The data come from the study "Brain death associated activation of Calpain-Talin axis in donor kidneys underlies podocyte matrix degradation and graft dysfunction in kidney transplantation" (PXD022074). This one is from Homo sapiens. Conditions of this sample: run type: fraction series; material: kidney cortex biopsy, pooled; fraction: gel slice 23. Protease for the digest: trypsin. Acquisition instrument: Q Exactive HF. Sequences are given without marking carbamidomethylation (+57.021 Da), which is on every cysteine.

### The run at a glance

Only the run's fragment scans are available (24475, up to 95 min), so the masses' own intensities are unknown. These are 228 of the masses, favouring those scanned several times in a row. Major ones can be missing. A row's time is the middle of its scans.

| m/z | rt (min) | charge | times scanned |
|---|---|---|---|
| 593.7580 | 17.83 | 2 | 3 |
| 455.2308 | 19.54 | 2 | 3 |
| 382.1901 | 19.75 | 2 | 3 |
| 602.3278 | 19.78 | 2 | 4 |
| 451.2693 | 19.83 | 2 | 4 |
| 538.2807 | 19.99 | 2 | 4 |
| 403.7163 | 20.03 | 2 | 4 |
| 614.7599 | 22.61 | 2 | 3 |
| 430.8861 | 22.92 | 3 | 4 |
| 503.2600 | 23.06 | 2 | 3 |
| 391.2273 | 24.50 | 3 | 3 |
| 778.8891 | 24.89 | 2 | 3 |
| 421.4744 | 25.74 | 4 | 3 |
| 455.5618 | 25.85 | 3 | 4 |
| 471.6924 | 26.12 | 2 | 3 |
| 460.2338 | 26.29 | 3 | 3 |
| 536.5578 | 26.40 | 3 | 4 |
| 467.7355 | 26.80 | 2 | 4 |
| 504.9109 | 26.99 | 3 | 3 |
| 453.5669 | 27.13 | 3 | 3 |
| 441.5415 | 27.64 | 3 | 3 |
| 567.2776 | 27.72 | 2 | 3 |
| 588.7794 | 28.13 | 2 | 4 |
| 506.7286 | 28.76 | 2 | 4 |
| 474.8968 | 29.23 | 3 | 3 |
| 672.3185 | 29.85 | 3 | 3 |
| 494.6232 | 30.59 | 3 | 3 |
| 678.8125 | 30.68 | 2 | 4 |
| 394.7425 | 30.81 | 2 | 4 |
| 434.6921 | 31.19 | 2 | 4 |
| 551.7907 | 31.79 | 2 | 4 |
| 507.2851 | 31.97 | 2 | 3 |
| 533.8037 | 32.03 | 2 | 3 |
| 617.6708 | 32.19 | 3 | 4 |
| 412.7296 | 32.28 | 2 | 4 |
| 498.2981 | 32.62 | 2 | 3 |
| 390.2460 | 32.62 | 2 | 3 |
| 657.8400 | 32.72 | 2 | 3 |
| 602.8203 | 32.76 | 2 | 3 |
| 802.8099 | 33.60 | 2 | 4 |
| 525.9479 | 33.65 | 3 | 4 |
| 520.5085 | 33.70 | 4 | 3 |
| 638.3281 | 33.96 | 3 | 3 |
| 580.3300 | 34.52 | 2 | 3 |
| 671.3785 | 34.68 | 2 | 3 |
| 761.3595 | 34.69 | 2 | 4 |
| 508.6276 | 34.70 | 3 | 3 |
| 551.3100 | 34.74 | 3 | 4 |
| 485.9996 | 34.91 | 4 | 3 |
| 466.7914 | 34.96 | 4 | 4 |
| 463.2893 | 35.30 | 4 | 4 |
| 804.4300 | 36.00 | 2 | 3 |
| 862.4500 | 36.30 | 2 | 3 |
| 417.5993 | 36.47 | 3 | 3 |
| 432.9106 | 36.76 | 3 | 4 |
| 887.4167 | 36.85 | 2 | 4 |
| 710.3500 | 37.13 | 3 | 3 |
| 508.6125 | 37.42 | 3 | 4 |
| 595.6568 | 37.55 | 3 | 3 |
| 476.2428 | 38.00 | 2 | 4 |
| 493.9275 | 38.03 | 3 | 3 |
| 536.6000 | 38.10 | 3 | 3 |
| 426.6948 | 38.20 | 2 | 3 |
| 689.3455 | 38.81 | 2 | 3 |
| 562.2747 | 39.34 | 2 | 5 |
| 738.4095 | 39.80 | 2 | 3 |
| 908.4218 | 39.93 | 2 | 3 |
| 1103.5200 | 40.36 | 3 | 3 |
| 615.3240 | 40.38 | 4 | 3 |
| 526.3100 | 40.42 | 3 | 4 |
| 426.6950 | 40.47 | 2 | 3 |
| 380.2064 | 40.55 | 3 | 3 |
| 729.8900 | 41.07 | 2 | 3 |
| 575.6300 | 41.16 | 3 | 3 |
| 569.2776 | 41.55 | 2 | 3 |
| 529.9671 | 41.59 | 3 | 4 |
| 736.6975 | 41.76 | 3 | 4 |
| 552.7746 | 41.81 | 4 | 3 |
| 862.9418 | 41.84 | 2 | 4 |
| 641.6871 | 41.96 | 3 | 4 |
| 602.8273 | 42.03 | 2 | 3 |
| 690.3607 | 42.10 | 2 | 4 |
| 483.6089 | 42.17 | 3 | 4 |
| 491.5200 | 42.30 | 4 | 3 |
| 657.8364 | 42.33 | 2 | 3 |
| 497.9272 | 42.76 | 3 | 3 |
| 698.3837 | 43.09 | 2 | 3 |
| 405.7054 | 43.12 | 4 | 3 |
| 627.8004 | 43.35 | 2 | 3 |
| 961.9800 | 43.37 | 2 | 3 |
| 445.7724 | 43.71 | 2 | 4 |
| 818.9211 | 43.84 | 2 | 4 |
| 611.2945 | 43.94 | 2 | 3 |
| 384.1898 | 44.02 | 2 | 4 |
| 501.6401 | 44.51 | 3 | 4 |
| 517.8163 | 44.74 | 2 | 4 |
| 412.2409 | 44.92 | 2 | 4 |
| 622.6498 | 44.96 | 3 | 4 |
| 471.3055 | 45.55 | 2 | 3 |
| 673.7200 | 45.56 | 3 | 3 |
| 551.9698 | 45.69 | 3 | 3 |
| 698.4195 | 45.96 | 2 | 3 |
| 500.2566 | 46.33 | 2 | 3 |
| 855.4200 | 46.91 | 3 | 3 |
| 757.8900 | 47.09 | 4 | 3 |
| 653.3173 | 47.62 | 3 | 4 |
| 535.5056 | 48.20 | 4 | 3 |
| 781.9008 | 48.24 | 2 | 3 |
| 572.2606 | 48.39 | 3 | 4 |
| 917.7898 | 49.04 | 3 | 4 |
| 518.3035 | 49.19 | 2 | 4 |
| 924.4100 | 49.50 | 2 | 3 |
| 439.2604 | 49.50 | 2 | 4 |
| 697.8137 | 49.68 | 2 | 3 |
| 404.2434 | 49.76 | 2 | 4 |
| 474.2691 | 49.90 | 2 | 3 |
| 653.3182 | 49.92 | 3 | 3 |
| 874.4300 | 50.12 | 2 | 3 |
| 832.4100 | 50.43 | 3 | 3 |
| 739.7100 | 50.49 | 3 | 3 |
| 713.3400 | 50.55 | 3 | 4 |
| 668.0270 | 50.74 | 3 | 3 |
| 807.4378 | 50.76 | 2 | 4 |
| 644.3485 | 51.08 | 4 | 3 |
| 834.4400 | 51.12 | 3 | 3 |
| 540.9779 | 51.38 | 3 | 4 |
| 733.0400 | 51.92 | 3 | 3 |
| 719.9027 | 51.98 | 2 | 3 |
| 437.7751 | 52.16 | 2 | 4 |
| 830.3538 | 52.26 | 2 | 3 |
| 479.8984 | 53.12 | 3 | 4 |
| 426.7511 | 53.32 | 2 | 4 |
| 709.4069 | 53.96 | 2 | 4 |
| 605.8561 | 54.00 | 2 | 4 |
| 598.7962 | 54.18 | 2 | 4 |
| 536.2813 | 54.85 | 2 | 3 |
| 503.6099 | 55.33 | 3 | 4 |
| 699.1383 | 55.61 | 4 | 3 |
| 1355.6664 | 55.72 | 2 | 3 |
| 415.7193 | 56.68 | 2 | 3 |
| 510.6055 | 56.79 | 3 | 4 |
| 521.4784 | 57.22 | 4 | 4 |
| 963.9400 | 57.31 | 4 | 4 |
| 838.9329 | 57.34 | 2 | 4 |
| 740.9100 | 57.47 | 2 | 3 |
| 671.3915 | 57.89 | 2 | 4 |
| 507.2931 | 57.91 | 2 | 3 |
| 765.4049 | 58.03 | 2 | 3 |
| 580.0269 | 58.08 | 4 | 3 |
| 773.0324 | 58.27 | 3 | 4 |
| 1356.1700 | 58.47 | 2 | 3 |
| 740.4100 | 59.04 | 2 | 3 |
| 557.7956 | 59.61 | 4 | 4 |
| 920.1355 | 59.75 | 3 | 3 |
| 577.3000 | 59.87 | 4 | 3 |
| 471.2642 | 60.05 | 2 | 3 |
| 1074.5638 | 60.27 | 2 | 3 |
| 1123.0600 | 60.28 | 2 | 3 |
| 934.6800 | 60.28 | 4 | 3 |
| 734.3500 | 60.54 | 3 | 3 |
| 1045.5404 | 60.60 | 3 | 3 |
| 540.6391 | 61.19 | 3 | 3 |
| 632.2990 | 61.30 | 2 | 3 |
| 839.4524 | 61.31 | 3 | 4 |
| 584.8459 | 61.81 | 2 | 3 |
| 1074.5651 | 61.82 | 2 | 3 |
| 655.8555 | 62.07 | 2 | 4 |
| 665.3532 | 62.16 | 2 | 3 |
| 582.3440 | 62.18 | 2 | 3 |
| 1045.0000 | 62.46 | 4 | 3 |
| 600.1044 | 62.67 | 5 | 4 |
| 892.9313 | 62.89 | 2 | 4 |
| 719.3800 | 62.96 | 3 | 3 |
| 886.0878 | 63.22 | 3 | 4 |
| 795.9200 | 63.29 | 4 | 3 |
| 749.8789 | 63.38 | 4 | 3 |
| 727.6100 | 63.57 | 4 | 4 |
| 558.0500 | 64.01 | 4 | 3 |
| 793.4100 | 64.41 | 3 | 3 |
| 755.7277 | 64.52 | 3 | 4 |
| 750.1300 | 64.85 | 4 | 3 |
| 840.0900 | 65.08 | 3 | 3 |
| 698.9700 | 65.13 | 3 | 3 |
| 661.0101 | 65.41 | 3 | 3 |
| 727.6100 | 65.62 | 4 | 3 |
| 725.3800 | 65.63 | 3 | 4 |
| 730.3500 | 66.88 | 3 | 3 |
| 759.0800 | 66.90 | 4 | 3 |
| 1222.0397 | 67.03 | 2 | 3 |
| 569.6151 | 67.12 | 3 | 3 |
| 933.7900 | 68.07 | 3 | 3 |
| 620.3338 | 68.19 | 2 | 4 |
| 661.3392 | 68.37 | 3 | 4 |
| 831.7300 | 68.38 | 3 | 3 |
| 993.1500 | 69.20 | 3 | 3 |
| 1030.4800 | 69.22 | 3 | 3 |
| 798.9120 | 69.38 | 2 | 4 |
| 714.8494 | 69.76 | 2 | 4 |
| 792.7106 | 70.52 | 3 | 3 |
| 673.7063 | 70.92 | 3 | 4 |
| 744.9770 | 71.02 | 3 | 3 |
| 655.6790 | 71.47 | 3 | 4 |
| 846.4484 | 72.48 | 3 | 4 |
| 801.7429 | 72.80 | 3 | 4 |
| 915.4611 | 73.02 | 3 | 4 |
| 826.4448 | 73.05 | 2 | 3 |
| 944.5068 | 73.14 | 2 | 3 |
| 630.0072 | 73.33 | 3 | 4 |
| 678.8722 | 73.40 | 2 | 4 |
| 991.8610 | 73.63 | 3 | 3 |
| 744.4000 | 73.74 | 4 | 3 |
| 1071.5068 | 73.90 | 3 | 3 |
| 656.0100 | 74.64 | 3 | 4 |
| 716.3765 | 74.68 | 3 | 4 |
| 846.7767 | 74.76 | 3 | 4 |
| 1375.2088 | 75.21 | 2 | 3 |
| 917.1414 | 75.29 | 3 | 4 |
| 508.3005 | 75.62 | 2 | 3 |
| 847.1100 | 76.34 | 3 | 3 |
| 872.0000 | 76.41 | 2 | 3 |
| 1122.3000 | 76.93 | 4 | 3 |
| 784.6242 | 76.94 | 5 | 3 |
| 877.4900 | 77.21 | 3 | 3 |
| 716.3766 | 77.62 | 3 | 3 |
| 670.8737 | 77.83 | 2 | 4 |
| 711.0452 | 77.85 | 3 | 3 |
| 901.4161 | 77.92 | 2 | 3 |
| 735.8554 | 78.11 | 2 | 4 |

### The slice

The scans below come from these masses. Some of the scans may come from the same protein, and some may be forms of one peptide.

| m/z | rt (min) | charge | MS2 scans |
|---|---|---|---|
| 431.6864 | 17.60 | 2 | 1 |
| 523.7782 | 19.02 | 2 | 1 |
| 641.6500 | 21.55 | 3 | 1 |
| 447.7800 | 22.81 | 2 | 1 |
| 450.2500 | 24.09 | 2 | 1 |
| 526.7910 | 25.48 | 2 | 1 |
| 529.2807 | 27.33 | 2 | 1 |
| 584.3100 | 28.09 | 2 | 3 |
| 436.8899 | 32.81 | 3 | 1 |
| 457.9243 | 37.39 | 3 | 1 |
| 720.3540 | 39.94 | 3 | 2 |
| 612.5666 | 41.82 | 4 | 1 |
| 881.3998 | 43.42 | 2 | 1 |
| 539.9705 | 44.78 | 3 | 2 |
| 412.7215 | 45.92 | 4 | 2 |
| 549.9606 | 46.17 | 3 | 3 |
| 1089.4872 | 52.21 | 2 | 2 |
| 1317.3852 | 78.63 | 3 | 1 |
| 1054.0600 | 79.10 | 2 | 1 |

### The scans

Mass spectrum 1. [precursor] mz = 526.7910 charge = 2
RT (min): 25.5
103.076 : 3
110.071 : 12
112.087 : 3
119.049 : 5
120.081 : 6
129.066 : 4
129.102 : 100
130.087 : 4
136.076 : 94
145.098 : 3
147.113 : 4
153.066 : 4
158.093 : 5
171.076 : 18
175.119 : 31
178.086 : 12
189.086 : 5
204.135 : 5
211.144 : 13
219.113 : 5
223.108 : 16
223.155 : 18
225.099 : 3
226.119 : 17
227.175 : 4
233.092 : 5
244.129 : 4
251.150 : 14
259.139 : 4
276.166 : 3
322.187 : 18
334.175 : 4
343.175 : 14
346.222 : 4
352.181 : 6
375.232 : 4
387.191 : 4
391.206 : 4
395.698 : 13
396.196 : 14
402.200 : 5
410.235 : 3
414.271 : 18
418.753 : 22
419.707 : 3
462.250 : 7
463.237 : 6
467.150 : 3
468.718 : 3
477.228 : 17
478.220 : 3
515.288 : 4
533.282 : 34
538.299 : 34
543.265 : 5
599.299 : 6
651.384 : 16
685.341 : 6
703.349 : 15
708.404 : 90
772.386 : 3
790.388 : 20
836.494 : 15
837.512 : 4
Peptide: TDKGIYVTR
Confidence: secure, 99%
Other possibilities: none
Protein: Tax1-binding protein 3 (TAX1BP3, O14907)
Assignments:
103.076 : 3 ?
110.071 : 12 ?
112.087 : 3 immonium R-NH3
119.049 : 5 ?
120.081 : 6 ?
129.066 : 4 ?
129.102 : 100 ?
130.087 : 4 ?
136.076 : 94 immonium Y
145.098 : 3 ?
147.113 : 4 ?
153.066 : 4 ?
158.093 : 5 y1-NH3
171.076 : 18 ?
175.119 : 31 y1
178.086 : 12 ?
189.086 : 5 a2
204.135 : 5 ?
211.144 : 13 ?
219.113 : 5 ?
223.108 : 16 ?
223.155 : 18 ?
225.099 : 3 ?
226.119 : 17 ?
227.175 : 4 ?
233.092 : 5 ?
244.129 : 4 ?
251.150 : 14 ?
259.139 : 4 y2-NH3
276.166 : 3 y2
322.187 : 18 ?
334.175 : 4 GIY internal
343.175 : 14 ?
346.222 : 4 ?
352.181 : 6 ?
375.232 : 4 y3
387.191 : 4 ?
391.206 : 4 ?
395.698 : 13 ?
396.196 : 14 ?
402.200 : 5 b4
410.235 : 3 y7-NH3++
414.271 : 18 ?
418.753 : 22 y7++
419.707 : 3 ?
462.250 : 7 ?
463.237 : 6 ?
467.150 : 3 ?
468.718 : 3 ?
477.228 : 17 ?
478.220 : 3 ?
515.288 : 4 b5
533.282 : 34 ?
538.299 : 34 y4
543.265 : 5 ?
599.299 : 6 ?
651.384 : 16 y5
685.341 : 6 ?
703.349 : 15 ?
708.404 : 90 y6
772.386 : 3 ?
790.388 : 20 ?
836.494 : 15 y7
837.512 : 4 ?

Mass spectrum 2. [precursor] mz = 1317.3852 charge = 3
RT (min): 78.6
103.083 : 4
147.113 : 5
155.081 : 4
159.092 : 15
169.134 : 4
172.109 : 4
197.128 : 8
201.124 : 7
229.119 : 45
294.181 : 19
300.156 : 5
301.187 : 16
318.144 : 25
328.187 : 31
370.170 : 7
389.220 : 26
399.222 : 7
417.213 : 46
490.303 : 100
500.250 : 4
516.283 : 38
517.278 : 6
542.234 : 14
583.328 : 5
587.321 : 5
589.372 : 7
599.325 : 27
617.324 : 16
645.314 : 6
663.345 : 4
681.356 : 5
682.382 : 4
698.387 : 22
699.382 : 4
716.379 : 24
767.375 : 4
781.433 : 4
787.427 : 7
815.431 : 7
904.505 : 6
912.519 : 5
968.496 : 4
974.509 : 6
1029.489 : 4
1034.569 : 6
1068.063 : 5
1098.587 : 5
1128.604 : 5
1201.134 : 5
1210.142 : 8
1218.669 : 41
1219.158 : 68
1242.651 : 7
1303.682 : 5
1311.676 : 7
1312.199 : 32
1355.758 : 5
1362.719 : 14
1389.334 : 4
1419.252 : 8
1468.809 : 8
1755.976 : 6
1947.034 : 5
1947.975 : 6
Peptide: VEVAPGYVVTVLTWPGTNPTLSSILLNSHTDVVPVFK
Confidence: probable, 90%
Other possibilities: none
Protein: Aminoacylase-1 (ACY1, Q03154)
Assignments:
103.083 : 4 ?
147.113 : 5 y1
155.081 : 4 ?
159.092 : 15 immonium W
169.134 : 4 ?
172.109 : 4 ?
197.128 : 8 y3++
201.124 : 7 a2
229.119 : 45 b2
294.181 : 19 y2
300.156 : 5 EVA internal
301.187 : 16 ?
318.144 : 25 PGY internal
328.187 : 31 b3
370.170 : 7 PGTN internal
389.220 : 26 ?
399.222 : 7 b4
417.213 : 46 PGYV internal
490.303 : 100 y4
500.250 : 4 ?
516.283 : 38 PGYVV internal
517.278 : 6 ?
542.234 : 14 ?
583.328 : 5 ?
587.321 : 5 ?
589.372 : 7 y5
599.325 : 27 ?
617.324 : 16 ?
645.314 : 6 ?
663.345 : 4 ?
681.356 : 5 ?
682.382 : 4 ?
698.387 : 22 ?
699.382 : 4 ?
716.379 : 24 ?
767.375 : 4 ?
781.433 : 4 ?
787.427 : 7 ?
815.431 : 7 b8
904.505 : 6 y8
912.519 : 5 ?
968.496 : 4 ?
974.509 : 6 ?
1029.489 : 4 ?
1034.569 : 6 ?
1068.063 : 5 ?
1098.587 : 5 ?
1128.604 : 5 y10
1201.134 : 5 ?
1210.142 : 8 y23-NH3++
1218.669 : 41 y23++
1219.158 : 68 ?
1242.651 : 7 y11
1303.682 : 5 ?
1311.676 : 7 y24++
1312.199 : 32 ?
1355.758 : 5 y12
1362.719 : 14 ?
1389.334 : 4 ?
1419.252 : 8 ?
1468.809 : 8 y13
1755.976 : 6 y16
1947.034 : 5 ?
1947.975 : 6 ?

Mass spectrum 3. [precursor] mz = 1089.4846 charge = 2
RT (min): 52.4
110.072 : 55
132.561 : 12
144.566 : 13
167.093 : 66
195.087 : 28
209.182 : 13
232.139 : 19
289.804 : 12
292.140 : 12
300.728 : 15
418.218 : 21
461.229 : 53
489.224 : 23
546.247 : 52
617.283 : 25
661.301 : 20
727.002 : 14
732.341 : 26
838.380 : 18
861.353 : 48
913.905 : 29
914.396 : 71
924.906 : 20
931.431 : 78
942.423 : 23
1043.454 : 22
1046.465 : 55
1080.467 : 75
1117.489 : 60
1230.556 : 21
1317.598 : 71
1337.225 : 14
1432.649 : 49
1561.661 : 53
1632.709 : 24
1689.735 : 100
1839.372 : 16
Peptide: FFGHGAEDSLADQAANEWGR
Confidence: secure, 99%
Other possibilities: none
Protein: Serum amyloid A-1 protein (SAA1, P0DJI8)
Assignments:
110.072 : 55 immonium H
132.561 : 12 ?
144.566 : 13 ?
167.093 : 66 GH-CO internal
195.087 : 28 GH internal
209.182 : 13 ?
232.139 : 19 y2
289.804 : 12 ?
292.140 : 12 ?
300.728 : 15 ?
418.218 : 21 y3
461.229 : 53 a4
489.224 : 23 b4
546.247 : 52 b5
617.283 : 25 b6
661.301 : 20 y5
727.002 : 14 ?
732.341 : 26 y6
838.380 : 18 ?
861.353 : 48 b8
913.905 : 29 y17++
914.396 : 71 y8-NH3
924.906 : 20 ?
931.431 : 78 y8
942.423 : 23 y18++
1043.454 : 22 b10-H2O
1046.465 : 55 y9
1080.467 : 75 prec-H2O++
1117.489 : 60 y10
1230.556 : 21 ?
1317.598 : 71 y12
1337.225 : 14 ?
1432.649 : 49 y13
1561.661 : 53 y14
1632.709 : 24 y15
1689.735 : 100 y16
1839.372 : 16 ?

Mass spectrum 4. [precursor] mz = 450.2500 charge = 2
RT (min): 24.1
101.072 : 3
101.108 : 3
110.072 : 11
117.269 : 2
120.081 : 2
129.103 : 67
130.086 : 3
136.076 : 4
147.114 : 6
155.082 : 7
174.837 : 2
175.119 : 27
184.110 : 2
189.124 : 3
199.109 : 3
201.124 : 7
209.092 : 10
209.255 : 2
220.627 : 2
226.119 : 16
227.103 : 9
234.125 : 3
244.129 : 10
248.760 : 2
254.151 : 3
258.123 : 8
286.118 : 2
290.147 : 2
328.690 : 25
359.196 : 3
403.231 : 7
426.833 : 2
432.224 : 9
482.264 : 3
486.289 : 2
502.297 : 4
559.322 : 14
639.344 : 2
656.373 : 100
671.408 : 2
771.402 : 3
Peptide: KDPGVLDR
Confidence: secure, 99%
Other possibilities: none
Protein: Protein S100-A11 (S100A11, P31949)
Assignments:
101.072 : 3 ?
101.108 : 3 a1
110.072 : 11 ?
117.269 : 2 ?
120.081 : 2 ?
129.103 : 67 ?
130.086 : 3 ?
136.076 : 4 ?
147.114 : 6 ?
155.082 : 7 PG internal
174.837 : 2 ?
175.119 : 27 y1
184.110 : 2 ?
189.124 : 3 ?
199.109 : 3 ?
201.124 : 7 ?
209.092 : 10 ?
209.255 : 2 ?
220.627 : 2 ?
226.119 : 16 b2-H2O
227.103 : 9 b2-NH3
234.125 : 3 ?
244.129 : 10 b2
248.760 : 2 ?
254.151 : 3 PGV internal
258.123 : 8 ?
286.118 : 2 ?
290.147 : 2 y2
328.690 : 25 y6++
359.196 : 3 ?
403.231 : 7 y3
426.833 : 2 ?
432.224 : 9 ?
482.264 : 3 PGVLD internal
486.289 : 2 ?
502.297 : 4 y4
559.322 : 14 y5
639.344 : 2 y6-NH3
656.373 : 100 y6
671.408 : 2 ?
771.402 : 3 y7

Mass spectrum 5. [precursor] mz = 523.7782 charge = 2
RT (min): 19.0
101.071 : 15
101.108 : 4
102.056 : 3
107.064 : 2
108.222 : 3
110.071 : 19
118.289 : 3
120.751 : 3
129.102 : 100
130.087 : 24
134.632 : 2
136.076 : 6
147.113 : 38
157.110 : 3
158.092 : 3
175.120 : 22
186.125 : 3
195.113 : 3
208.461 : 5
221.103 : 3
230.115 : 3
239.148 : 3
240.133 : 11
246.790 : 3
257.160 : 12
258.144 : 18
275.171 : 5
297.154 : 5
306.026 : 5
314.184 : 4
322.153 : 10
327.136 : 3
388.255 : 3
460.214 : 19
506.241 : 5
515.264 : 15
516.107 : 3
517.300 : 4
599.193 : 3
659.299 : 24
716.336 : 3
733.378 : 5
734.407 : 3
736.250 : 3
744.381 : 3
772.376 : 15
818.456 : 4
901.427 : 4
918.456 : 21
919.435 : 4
Peptide: KGQSEEIQK
Confidence: secure, 99%
Other possibilities: none
Protein: Large ribosomal subunit protein eL24 (RPL24, P83731)
Assignments:
101.071 : 15 immonium Q
101.108 : 4 a1
102.056 : 3 immonium E
107.064 : 2 ?
108.222 : 3 ?
110.071 : 19 ?
118.289 : 3 ?
120.751 : 3 ?
129.102 : 100 y1-H2O
130.087 : 24 y1-NH3
134.632 : 2 ?
136.076 : 6 ?
147.113 : 38 y1
157.110 : 3 ?
158.092 : 3 ?
175.120 : 22 ?
186.125 : 3 b2
195.113 : 3 ?
208.461 : 5 ?
221.103 : 3 ?
230.115 : 3 ?
239.148 : 3 ?
240.133 : 11 ?
246.790 : 3 ?
257.160 : 12 y2-H2O
258.144 : 18 y2-NH3
275.171 : 5 y2
297.154 : 5 b3-NH3
306.026 : 5 ?
314.184 : 4 b3
322.153 : 10 ?
327.136 : 3 ?
388.255 : 3 y3
460.214 : 19 ?
506.241 : 5 ?
515.264 : 15 prec-NH3++
516.107 : 3 ?
517.300 : 4 y4
599.193 : 3 ?
659.299 : 24 b6
716.336 : 3 y6-NH3
733.378 : 5 y6
734.407 : 3 ?
736.250 : 3 ?
744.381 : 3 ?
772.376 : 15 b7
818.456 : 4 ?
901.427 : 4 y8-NH3
918.456 : 21 y8
919.435 : 4 ?

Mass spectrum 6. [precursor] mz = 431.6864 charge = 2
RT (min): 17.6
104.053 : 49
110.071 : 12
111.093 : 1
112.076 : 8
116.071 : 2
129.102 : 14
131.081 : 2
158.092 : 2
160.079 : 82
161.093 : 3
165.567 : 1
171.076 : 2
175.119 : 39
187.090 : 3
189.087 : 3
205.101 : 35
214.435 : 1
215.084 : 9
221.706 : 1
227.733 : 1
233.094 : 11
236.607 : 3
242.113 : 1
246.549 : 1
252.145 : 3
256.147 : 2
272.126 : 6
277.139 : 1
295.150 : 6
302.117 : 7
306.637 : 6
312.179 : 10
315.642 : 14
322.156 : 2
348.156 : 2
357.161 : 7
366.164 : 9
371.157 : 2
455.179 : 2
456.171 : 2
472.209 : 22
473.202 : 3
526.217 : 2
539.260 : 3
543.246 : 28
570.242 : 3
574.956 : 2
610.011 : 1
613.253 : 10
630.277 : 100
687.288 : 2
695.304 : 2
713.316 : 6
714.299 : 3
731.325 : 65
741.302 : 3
Peptide: MTSACHR
Confidence: secure, 99%
Other possibilities: none
Protein: Mitochondrial import inner membrane translocase subunit Tim10 (TIMM10, P62072)
Assignments:
104.053 : 49 immonium M
110.071 : 12 immonium H
111.093 : 1 ?
112.076 : 8 ?
116.071 : 2 ?
129.102 : 14 ?
131.081 : 2 ?
158.092 : 2 y1-NH3
160.079 : 82 ?
161.093 : 3 TS-CO internal
165.567 : 1 ?
171.076 : 2 TS-H2O internal
175.119 : 39 y1
187.090 : 3 ?
189.087 : 3 TS internal
205.101 : 35 a2
214.435 : 1 ?
215.084 : 9 b2-H2O
221.706 : 1 ?
227.733 : 1 ?
233.094 : 11 b2
236.607 : 3 ?
242.113 : 1 ?
246.549 : 1 ?
252.145 : 3 ?
256.147 : 2 ?
272.126 : 6 y4++
277.139 : 1 ?
295.150 : 6 y2-NH3
302.117 : 7 b3-H2O
306.637 : 6 y5-H2O++
312.179 : 10 y2
315.642 : 14 y5++
322.156 : 2 ?
348.156 : 2 ?
357.161 : 7 y6-H2O++
366.164 : 9 y6++
371.157 : 2 ?
455.179 : 2 y3-NH3
456.171 : 2 ?
472.209 : 22 y3
473.202 : 3 ?
526.217 : 2 y4-NH3
539.260 : 3 ?
543.246 : 28 y4
570.242 : 3 ?
574.956 : 2 ?
610.011 : 1 ?
613.253 : 10 y5-NH3
630.277 : 100 y5
687.288 : 2 ?
695.304 : 2 ?
713.316 : 6 y6-H2O
714.299 : 3 y6-NH3
731.325 : 65 y6
741.302 : 3 ?

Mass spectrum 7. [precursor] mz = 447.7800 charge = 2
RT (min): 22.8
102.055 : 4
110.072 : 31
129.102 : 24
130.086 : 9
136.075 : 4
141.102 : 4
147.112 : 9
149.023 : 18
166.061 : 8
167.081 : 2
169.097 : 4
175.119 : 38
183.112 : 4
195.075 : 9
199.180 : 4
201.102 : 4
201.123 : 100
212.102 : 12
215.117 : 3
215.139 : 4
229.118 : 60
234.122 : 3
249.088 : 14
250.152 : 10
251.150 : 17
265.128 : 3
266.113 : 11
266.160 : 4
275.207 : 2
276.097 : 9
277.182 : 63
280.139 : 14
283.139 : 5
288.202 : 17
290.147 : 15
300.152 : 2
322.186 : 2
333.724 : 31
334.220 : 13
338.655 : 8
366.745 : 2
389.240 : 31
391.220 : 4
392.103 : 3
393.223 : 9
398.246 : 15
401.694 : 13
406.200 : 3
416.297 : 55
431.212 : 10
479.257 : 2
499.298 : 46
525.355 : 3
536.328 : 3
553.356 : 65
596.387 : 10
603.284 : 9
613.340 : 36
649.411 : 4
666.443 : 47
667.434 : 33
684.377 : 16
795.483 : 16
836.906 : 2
Peptide: VEIHKLR
Confidence: secure, 99%
Other possibilities: none
Protein: Tax1-binding protein 3 (TAX1BP3, O14907)
Assignments:
102.055 : 4 immonium E
110.072 : 31 immonium H
129.102 : 24 ?
130.086 : 9 ?
136.075 : 4 ?
141.102 : 4 ?
147.112 : 9 ?
149.023 : 18 ?
166.061 : 8 ?
167.081 : 2 ?
169.097 : 4 ?
175.119 : 38 y1
183.112 : 4 ?
195.075 : 9 ?
199.180 : 4 ?
201.102 : 4 ?
201.123 : 100 a2
212.102 : 12 ?
215.117 : 3 ?
215.139 : 4 ?
229.118 : 60 b2
234.122 : 3 ?
249.088 : 14 ?
250.152 : 10 ?
251.150 : 17 IH internal
265.128 : 3 ?
266.113 : 11 ?
266.160 : 4 HK internal
275.207 : 2 ?
276.097 : 9 ?
277.182 : 63 y4++
280.139 : 14 ?
283.139 : 5 ?
288.202 : 17 y2
290.147 : 15 ?
300.152 : 2 ?
322.186 : 2 ?
333.724 : 31 y5++
334.220 : 13 ?
338.655 : 8 ?
366.745 : 2 ?
389.240 : 31 y6-H2O++
391.220 : 4 ?
392.103 : 3 ?
393.223 : 9 ?
398.246 : 15 y6++
401.694 : 13 ?
406.200 : 3 ?
416.297 : 55 y3
431.212 : 10 ?
479.257 : 2 b4
499.298 : 46 ?
525.355 : 3 ?
536.328 : 3 y4-NH3
553.356 : 65 y4
596.387 : 10 ?
603.284 : 9 ?
613.340 : 36 ?
649.411 : 4 y5-NH3
666.443 : 47 y5
667.434 : 33 ?
684.377 : 16 ?
795.483 : 16 y6
836.906 : 2 ?
Likely interfering peptide: NPANPVQR (2+), giving b2 212.102, b3 283.139, y4 499.298, y5 613.340, y6 684.377

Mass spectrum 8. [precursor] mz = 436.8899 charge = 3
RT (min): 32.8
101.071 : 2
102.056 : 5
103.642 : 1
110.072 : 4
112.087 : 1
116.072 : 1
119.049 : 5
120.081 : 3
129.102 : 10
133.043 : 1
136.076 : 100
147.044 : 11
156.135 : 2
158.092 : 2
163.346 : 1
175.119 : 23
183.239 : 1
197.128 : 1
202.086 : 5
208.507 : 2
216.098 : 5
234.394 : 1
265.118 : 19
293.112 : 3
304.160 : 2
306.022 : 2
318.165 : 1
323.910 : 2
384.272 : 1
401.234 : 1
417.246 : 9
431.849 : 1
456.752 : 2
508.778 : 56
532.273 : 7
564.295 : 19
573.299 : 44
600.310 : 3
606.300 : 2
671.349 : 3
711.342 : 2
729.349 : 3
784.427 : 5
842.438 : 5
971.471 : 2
Peptide: YESQLRDLER
Confidence: secure, 99%
Other possibilities: none
Protein: Prefoldin subunit 6 (PFDN6, O15212)
Assignments:
101.071 : 2 immonium Q
102.056 : 5 immonium E
103.642 : 1 ?
110.072 : 4 ?
112.087 : 1 immonium R-NH3
116.072 : 1 ?
119.049 : 5 ?
120.081 : 3 ?
129.102 : 10 ?
133.043 : 1 ?
136.076 : 100 immonium Y
147.044 : 11 ?
156.135 : 2 ?
158.092 : 2 y1-NH3
163.346 : 1 ?
175.119 : 23 y1
183.239 : 1 ?
197.128 : 1 ?
202.086 : 5 ?
208.507 : 2 ?
216.098 : 5 SQ internal
234.394 : 1 ?
265.118 : 19 a2
293.112 : 3 b2
304.160 : 2 y2
306.022 : 2 ?
318.165 : 1 ?
323.910 : 2 ?
384.272 : 1 ?
401.234 : 1 y6++
417.246 : 9 y3
431.849 : 1 ?
456.752 : 2 y7-NH3++
508.778 : 56 y8++
532.273 : 7 y4
564.295 : 19 y9-H2O++
573.299 : 44 y9++
600.310 : 3 ?
606.300 : 2 ?
671.349 : 3 y5-NH3
711.342 : 2 ?
729.349 : 3 ?
784.427 : 5 y6-NH3
842.438 : 5 ?
971.471 : 2 ?

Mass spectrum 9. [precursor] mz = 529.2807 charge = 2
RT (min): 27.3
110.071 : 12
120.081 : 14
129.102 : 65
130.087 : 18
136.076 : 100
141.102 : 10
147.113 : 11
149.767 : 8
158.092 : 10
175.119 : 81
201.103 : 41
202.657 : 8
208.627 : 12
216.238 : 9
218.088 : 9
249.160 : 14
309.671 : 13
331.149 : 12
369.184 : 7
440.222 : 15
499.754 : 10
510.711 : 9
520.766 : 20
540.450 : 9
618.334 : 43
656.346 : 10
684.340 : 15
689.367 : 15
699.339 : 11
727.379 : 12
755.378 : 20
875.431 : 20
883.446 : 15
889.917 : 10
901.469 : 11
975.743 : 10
Peptide: [Delta:H(2)C(2)]-RGEAPFAQR
Confidence: favoured, 80%
Other possibilities: none
Protein: Cytochrome c oxidase assembly factor 3 homolog, mitochondrial (COA3, Q9Y2R0), if the peptide is right
Assignments:
110.071 : 12 ?
120.081 : 14 immonium F
129.102 : 65 ?
130.087 : 18 ?
136.076 : 100 ?
141.102 : 10 ?
147.113 : 11 ?
149.767 : 8 ?
158.092 : 10 y1-NH3
175.119 : 81 y1
201.103 : 41 ?
202.657 : 8 ?
208.627 : 12 ?
216.238 : 9 ?
218.088 : 9 ?
249.160 : 14 ?
309.671 : 13 y5++
331.149 : 12 ?
369.184 : 7 b3
440.222 : 15 b4
499.754 : 10 ?
510.711 : 9 ?
520.766 : 20 prec-NH3++
540.450 : 9 ?
618.334 : 43 y5
656.346 : 10 a6
684.340 : 15 b6
689.367 : 15 y6
699.339 : 11 ?
727.379 : 12 a7
755.378 : 20 b7
875.431 : 20 y8
883.446 : 15 b8
889.917 : 10 ?
901.469 : 11 ?
975.743 : 10 ?

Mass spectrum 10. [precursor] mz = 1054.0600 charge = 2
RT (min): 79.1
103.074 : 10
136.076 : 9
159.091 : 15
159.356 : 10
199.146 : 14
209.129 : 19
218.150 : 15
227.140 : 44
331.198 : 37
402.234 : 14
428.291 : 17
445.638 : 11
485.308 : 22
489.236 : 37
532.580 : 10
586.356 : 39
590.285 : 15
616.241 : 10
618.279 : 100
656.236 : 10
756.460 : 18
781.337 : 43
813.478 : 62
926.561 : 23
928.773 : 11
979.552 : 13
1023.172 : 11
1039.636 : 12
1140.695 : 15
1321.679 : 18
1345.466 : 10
Peptide: [Delta:H(2)C(2)]-ISFDEYWTLIGGITGPIAK
Confidence: probable, 90%
Other possibilities: none
Protein: Protein S100-A16 (S100A16, Q96FQ6)
Assignments:
103.074 : 10 ?
136.076 : 9 immonium Y
159.091 : 15 immonium W
159.356 : 10 ?
199.146 : 14 a2
209.129 : 19 b2-H2O
218.150 : 15 y2
227.140 : 44 b2
331.198 : 37 ?
402.234 : 14 ?
428.291 : 17 y4
445.638 : 11 ?
485.308 : 22 y5
489.236 : 37 b4
532.580 : 10 ?
586.356 : 39 y6
590.285 : 15 a5
616.241 : 10 ?
618.279 : 100 b5
656.236 : 10 ?
756.460 : 18 y8
781.337 : 43 b6
813.478 : 62 y9
926.561 : 23 y10
928.773 : 11 ?
979.552 : 13 ?
1023.172 : 11 ?
1039.636 : 12 y11
1140.695 : 15 y12
1321.679 : 18 ?
1345.466 : 10 ?

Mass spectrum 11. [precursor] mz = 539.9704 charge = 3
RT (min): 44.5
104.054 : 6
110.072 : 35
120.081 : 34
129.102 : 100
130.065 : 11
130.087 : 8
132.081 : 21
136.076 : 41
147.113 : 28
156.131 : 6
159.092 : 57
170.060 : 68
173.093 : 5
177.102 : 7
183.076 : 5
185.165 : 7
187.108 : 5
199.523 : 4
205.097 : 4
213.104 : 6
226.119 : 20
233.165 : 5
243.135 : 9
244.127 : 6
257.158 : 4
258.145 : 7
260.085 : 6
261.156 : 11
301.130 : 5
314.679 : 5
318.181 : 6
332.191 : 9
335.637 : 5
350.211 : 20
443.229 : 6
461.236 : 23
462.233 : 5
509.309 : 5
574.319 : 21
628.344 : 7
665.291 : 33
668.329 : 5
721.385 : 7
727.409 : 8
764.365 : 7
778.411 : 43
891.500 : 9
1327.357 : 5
Peptide: KKQQDVLGFLEANK
Confidence: secure, 99%
Other possibilities: none
Protein: Adapter SH3BGRL (SH3BGRL, O75368)
Assignments:
104.054 : 6 ?
110.072 : 35 ?
120.081 : 34 immonium F
129.102 : 100 b2++
130.065 : 11 ?
130.087 : 8 y1-NH3
132.081 : 21 ?
136.076 : 41 ?
147.113 : 28 y1
156.131 : 6 ?
159.092 : 57 ?
170.060 : 68 ?
173.093 : 5 ?
177.102 : 7 GF-CO internal
183.076 : 5 ?
185.165 : 7 ?
187.108 : 5 ?
199.523 : 4 ?
205.097 : 4 GF internal
213.104 : 6 ?
226.119 : 20 ?
233.165 : 5 ?
243.135 : 9 LE internal
244.127 : 6 y2-NH3
257.158 : 4 b4++
258.145 : 7 ?
260.085 : 6 ?
261.156 : 11 y2
301.130 : 5 ?
314.679 : 5 b5++
318.181 : 6 LGF internal
332.191 : 9 y3
335.637 : 5 ?
350.211 : 20 ?
443.229 : 6 y4-H2O
461.236 : 23 y4
462.233 : 5 ?
509.309 : 5 ?
574.319 : 21 y5
628.344 : 7 b5
665.291 : 33 ?
668.329 : 5 ?
721.385 : 7 y6
727.409 : 8 b6
764.365 : 7 ?
778.411 : 43 y7
891.500 : 9 y8
1327.357 : 5 ?

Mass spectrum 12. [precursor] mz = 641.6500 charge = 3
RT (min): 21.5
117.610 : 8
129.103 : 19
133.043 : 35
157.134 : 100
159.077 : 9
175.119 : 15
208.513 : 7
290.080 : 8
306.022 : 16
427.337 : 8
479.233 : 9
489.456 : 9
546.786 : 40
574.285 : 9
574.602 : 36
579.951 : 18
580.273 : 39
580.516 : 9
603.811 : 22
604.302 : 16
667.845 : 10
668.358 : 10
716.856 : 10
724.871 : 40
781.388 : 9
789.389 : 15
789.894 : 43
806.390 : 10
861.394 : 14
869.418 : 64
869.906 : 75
Peptide: AICENKN[Deamidated]GNPHRENLR
Confidence: uncertain, 55%
Other possibilities: AICENKNGNPHRENLR selected as M+1 [outside chance, 30%]
The 1 Da shift has two readings: isotope or deamidation.
Protein: Angiogenin (ANG, P03950)
Assignments, assuming the first:
117.610 : 8 ?
129.103 : 19 ?
133.043 : 35 immonium C(cam)
157.134 : 100 a2
159.077 : 9 ?
175.119 : 15 y1
208.513 : 7 ?
290.080 : 8 CE internal
306.022 : 16 ?
427.337 : 8 ?
479.233 : 9 ?
489.456 : 9 ?
546.786 : 40 y9++
574.285 : 9 ?
574.602 : 36 ?
579.951 : 18 ?
580.273 : 39 y14+++
580.516 : 9 ?
603.811 : 22 ?
604.302 : 16 y10++
667.845 : 10 ?
668.358 : 10 ?
716.856 : 10 y12-NH3++
724.871 : 40 ?
781.388 : 9 ?
789.389 : 15 ?
789.894 : 43 y13++
806.390 : 10 ?
861.394 : 14 y14-NH3++
869.418 : 64 ?
869.906 : 75 y14++

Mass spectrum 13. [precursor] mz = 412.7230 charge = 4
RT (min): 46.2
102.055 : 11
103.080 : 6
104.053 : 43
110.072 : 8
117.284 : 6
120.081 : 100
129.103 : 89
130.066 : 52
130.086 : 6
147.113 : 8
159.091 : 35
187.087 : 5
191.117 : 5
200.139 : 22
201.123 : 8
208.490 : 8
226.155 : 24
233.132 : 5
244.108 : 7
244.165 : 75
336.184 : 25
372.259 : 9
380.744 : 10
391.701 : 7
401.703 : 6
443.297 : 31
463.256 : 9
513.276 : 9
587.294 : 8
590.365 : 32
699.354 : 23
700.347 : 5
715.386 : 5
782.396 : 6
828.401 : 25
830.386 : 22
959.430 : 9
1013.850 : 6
Peptide: MGRLEGWEVFAKPK
Confidence: secure, 99%
Other possibilities: none
Protein: NADH dehydrogenase [ubiquinone] 1 alpha subcomplex subunit 11 (NDUFA11, Q86Y39)
Assignments:
102.055 : 11 immonium E
103.080 : 6 ?
104.053 : 43 immonium M
110.072 : 8 ?
117.284 : 6 ?
120.081 : 100 immonium F
129.103 : 89 y1-H2O
130.066 : 52 ?
130.086 : 6 y1-NH3
147.113 : 8 y1
159.091 : 35 immonium W
187.087 : 5 ?
191.117 : 5 ?
200.139 : 22 AK internal
201.123 : 8 ?
208.490 : 8 ?
226.155 : 24 y2-H2O
233.132 : 5 ?
244.108 : 7 GW internal
244.165 : 75 y2
336.184 : 25 ?
372.259 : 9 y3
380.744 : 10 ?
391.701 : 7 ?
401.703 : 6 ?
443.297 : 31 y4
463.256 : 9 ?
513.276 : 9 ?
587.294 : 8 b5
590.365 : 32 y5
699.354 : 23 ?
700.347 : 5 ?
715.386 : 5 ?
782.396 : 6 ?
828.401 : 25 ?
830.386 : 22 b7
959.430 : 9 b8
1013.850 : 6 ?

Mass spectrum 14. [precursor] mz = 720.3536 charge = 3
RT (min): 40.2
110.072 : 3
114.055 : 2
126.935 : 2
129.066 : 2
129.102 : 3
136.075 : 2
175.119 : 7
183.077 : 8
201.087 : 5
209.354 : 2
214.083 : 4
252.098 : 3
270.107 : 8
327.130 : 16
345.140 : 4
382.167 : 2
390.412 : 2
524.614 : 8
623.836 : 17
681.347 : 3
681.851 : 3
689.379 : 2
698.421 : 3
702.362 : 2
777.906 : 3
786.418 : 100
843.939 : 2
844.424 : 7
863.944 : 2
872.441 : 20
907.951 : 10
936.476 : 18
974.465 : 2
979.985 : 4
Peptide: [Acetyl]-ASSGAGDPLDSKRGEAPFAQR
Confidence: secure, 99%
Other possibilities: none
Protein: Cytochrome c oxidase assembly factor 3 homolog, mitochondrial (COA3, Q9Y2R0)
Assignments:
110.072 : 3 ?
114.055 : 2 b1
126.935 : 2 ?
129.066 : 2 GA internal
129.102 : 3 ?
136.075 : 2 ?
175.119 : 7 y1
183.077 : 8 b2-H2O
201.087 : 5 b2
209.354 : 2 ?
214.083 : 4 ?
252.098 : 3 ?
270.107 : 8 b3-H2O
327.130 : 16 b4-H2O
345.140 : 4 b4
382.167 : 2 ?
390.412 : 2 ?
524.614 : 8 ?
623.836 : 17 y11++
681.347 : 3 y12++
681.851 : 3 y12++ iso1
689.379 : 2 y6
698.421 : 3 ?
702.362 : 2 ?
777.906 : 3 y14-NH3++
786.418 : 100 y14++
843.939 : 2 y15++
844.424 : 7 ?
863.944 : 2 ?
872.441 : 20 y16++
907.951 : 10 y17++
936.476 : 18 y18++
974.465 : 2 ?
979.985 : 4 y19++

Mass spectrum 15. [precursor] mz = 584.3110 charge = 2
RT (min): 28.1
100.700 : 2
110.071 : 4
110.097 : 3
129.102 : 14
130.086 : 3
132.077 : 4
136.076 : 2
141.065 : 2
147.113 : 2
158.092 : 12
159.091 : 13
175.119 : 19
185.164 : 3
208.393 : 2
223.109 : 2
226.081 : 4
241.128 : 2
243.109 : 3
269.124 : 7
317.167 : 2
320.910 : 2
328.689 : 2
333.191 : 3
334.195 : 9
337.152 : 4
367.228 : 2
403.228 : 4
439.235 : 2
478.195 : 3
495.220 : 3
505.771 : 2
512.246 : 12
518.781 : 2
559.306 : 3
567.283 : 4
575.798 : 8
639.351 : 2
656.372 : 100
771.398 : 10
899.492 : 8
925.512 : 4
Relative to scan 4, the neutral mass is about 268.12 Da heavier. Recurring here: scan 4's y1, y3, y6, y6++ and y7. Shifted by that mass: that scan's b2 to 512.246 (b4 here).
Peptide: [Delta:H(2)C(2)]-NQKDPGVLDR
Confidence: probable, 90%
Other possibilities: none
Protein: Protein S100-A11 (S100A11, P31949)
Assignments:
100.700 : 2 ?
110.071 : 4 ?
110.097 : 3 ?
129.102 : 14 ?
130.086 : 3 ?
132.077 : 4 ?
136.076 : 2 ?
141.065 : 2 b1
147.113 : 2 ?
158.092 : 12 y1-NH3
159.091 : 13 ?
175.119 : 19 y1
185.164 : 3 ?
208.393 : 2 ?
223.109 : 2 ?
226.081 : 4 ?
241.128 : 2 a2
243.109 : 3 ?
269.124 : 7 b2
317.167 : 2 ?
320.910 : 2 ?
328.689 : 2 y6++
333.191 : 3 ?
334.195 : 9 ?
337.152 : 4 ?
367.228 : 2 ?
403.228 : 4 y3
439.235 : 2 ?
478.195 : 3 ?
495.220 : 3 b4-NH3
505.771 : 2 y9-NH3++
512.246 : 12 b4
518.781 : 2 ?
559.306 : 3 ?
567.283 : 4 ?
575.798 : 8 prec-NH3++
639.351 : 2 y6-NH3
656.372 : 100 y6
771.398 : 10 y7
899.492 : 8 y8
925.512 : 4 ?

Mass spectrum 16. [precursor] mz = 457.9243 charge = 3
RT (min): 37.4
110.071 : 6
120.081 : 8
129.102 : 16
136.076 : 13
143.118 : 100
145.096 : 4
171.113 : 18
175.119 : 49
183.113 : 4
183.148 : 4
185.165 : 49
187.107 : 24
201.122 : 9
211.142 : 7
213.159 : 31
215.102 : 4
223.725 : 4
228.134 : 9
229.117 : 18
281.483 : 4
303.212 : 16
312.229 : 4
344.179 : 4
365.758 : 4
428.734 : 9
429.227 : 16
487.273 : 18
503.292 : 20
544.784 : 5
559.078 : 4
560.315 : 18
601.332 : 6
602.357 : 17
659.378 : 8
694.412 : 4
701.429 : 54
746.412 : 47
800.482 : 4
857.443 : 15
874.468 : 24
Peptide: GILDVQSVQEKR
Confidence: secure, 99%
Other possibilities: none
Protein: Small VCP/p97-interacting protein (SVIP, Q8NHG7)
Assignments:
110.071 : 6 ?
120.081 : 8 ?
129.102 : 16 ?
136.076 : 13 ?
143.118 : 100 a2
145.096 : 4 ?
171.113 : 18 b2
175.119 : 49 y1
183.113 : 4 ?
183.148 : 4 ?
185.165 : 49 ?
187.107 : 24 SV internal
201.122 : 9 LD-CO internal
211.142 : 7 ?
213.159 : 31 ?
215.102 : 4 DV internal
223.725 : 4 ?
228.134 : 9 VQ internal
229.117 : 18 LD internal
281.483 : 4 ?
303.212 : 16 y2
312.229 : 4 ?
344.179 : 4 ?
365.758 : 4 ?
428.734 : 9 y7-H2O++
429.227 : 16 y7-NH3++
487.273 : 18 y8++
503.292 : 20 ?
544.784 : 5 y9++
559.078 : 4 ?
560.315 : 18 y4
601.332 : 6 y10++
602.357 : 17 ?
659.378 : 8 y5
694.412 : 4 ?
701.429 : 54 ?
746.412 : 47 y6
800.482 : 4 ?
857.443 : 15 y7-NH3
874.468 : 24 y7

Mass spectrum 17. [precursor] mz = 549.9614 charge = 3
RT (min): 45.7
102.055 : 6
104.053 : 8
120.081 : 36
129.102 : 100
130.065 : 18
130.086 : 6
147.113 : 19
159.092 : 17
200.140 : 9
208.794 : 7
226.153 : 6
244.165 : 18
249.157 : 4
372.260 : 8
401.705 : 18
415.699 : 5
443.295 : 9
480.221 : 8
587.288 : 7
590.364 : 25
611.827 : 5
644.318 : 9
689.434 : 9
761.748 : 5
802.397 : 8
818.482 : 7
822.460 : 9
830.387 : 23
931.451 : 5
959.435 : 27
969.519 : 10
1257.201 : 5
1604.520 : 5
Same neutral mass as scan 13, in a different charge state and at about the same time. Recurring here: scan 13's b5, b7, b8, y1, y2, y3, y4 and y5.
Peptide: MGRLEGWEVFAKPK
Confidence: secure, 99%
Other possibilities: none
Protein: NADH dehydrogenase [ubiquinone] 1 alpha subcomplex subunit 11 (NDUFA11, Q86Y39)
Assignments:
102.055 : 6 immonium E
104.053 : 8 immonium M
120.081 : 36 immonium F
129.102 : 100 y1-H2O
130.065 : 18 ?
130.086 : 6 y1-NH3
147.113 : 19 y1
159.092 : 17 immonium W
200.140 : 9 AK internal
208.794 : 7 ?
226.153 : 6 y2-H2O
244.165 : 18 y2
249.157 : 4 ?
372.260 : 8 y3
401.705 : 18 ?
415.699 : 5 b7++
443.295 : 9 y4
480.221 : 8 b8++
587.288 : 7 b5
590.364 : 25 y5
611.827 : 5 ?
644.318 : 9 b6
689.434 : 9 y6
761.748 : 5 ?
802.397 : 8 a7
818.482 : 7 y7
822.460 : 9 ?
830.387 : 23 b7
931.451 : 5 ?
959.435 : 27 b8
969.519 : 10 ?
1257.201 : 5 ?
1604.520 : 5 ?

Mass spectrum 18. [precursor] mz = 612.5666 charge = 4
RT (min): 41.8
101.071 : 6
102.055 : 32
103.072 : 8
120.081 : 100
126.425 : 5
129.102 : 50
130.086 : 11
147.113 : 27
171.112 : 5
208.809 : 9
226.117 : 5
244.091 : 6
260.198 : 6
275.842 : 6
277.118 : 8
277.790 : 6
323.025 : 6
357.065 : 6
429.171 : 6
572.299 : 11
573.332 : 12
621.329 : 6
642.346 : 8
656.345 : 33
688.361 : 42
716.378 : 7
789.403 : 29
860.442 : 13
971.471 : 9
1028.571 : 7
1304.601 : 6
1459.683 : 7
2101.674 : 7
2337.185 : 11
Peptide: GADKTVKGPDGLTAFEATDNQAIK
Confidence: probable, 90%
Other possibilities: none
Protein: Myotrophin (MTPN, P58546)
Assignments:
101.071 : 6 a2
102.055 : 32 immonium E
103.072 : 8 ?
120.081 : 100 immonium F
126.425 : 5 ?
129.102 : 50 y1-H2O
130.086 : 11 y1-NH3
147.113 : 27 y1
171.112 : 5 GL internal
208.809 : 9 ?
226.117 : 5 ?
244.091 : 6 b3
260.198 : 6 y2
275.842 : 6 ?
277.118 : 8 FE internal
277.790 : 6 ?
323.025 : 6 ?
357.065 : 6 ?
429.171 : 6 DNQA internal
572.299 : 11 b6
573.332 : 12 y5
621.329 : 6 ?
642.346 : 8 ?
656.345 : 33 b14++
688.361 : 42 y6
716.378 : 7 ?
789.403 : 29 y7
860.442 : 13 y8
971.471 : 9 y9-H2O
1028.571 : 7 ?
1304.601 : 6 ?
1459.683 : 7 ?
2101.674 : 7 ?
2337.185 : 11 ?

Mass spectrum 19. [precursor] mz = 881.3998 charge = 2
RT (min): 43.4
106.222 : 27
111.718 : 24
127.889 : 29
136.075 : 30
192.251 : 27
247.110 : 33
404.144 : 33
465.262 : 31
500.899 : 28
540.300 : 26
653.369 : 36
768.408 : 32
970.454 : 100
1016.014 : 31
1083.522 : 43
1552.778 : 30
Peptide: EYEQELSDDLHVER
Confidence: probable, 90%
Other possibilities: none
Protein: Large ribosomal subunit protein mL55 (MRPL55, Q7Z7F7)
Assignments:
106.222 : 27 ?
111.718 : 24 ?
127.889 : 29 ?
136.075 : 30 immonium Y
192.251 : 27 ?
247.110 : 33 ?
404.144 : 33 b3-H2O
465.262 : 31 ?
500.899 : 28 ?
540.300 : 26 ?
653.369 : 36 y5
768.408 : 32 y6
970.454 : 100 y8
1016.014 : 31 ?
1083.522 : 43 y9
1552.778 : 30 ?

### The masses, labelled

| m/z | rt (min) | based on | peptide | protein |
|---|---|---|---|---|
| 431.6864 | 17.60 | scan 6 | MTSACHR | TIMM10 |
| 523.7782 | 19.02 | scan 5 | KGQSEEIQK | RPL24 |
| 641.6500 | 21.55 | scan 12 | AICENKN[Deamidated]GNPHRENLR (uncertain) | ANG |
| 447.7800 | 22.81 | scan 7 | VEIHKLR | TAX1BP3 |
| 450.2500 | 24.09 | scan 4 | KDPGVLDR | S100A11 |
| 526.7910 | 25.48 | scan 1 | TDKGIYVTR | TAX1BP3 |
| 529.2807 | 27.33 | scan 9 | [Delta:H(2)C(2)]-RGEAPFAQR (uncertain) | COA3, if the peptide is right |
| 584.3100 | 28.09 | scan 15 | [Delta:H(2)C(2)]-NQKDPGVLDR | S100A11 |
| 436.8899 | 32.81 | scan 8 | YESQLRDLER | PFDN6 |
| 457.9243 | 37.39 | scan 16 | GILDVQSVQEKR | SVIP |
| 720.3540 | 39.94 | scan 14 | [Acetyl]-ASSGAGDPLDSKRGEAPFAQR | COA3 |
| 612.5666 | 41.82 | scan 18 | GADKTVKGPDGLTAFEATDNQAIK | MTPN |
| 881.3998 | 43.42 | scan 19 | EYEQELSDDLHVER | MRPL55 |
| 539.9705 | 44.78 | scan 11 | KKQQDVLGFLEANK | SH3BGRL |
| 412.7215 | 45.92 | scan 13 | MGRLEGWEVFAKPK | NDUFA11 |
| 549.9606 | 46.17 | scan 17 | MGRLEGWEVFAKPK | NDUFA11 |
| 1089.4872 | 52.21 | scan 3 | FFGHGAEDSLADQAANEWGR | SAA1 |
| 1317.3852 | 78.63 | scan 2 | VEVAPGYVVTVLTWPGTNPTLSSILLNSHTDVVPVFK | ACY1 |
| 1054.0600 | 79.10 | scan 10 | [Delta:H(2)C(2)]-ISFDEYWTLIGGITGPIAK | S100A16 |

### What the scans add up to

- Scans 1 and 7: 2 peptides of Tax1-binding protein 3 (TAX1BP3, O14907). These scans cover residues 16-22 and 51-59 of its 124 residues.
- Scans 4 and 15: 2 peptides of Protein S100-A11 (S100A11, P31949). These scans cover residues 53-62 of its 105 residues.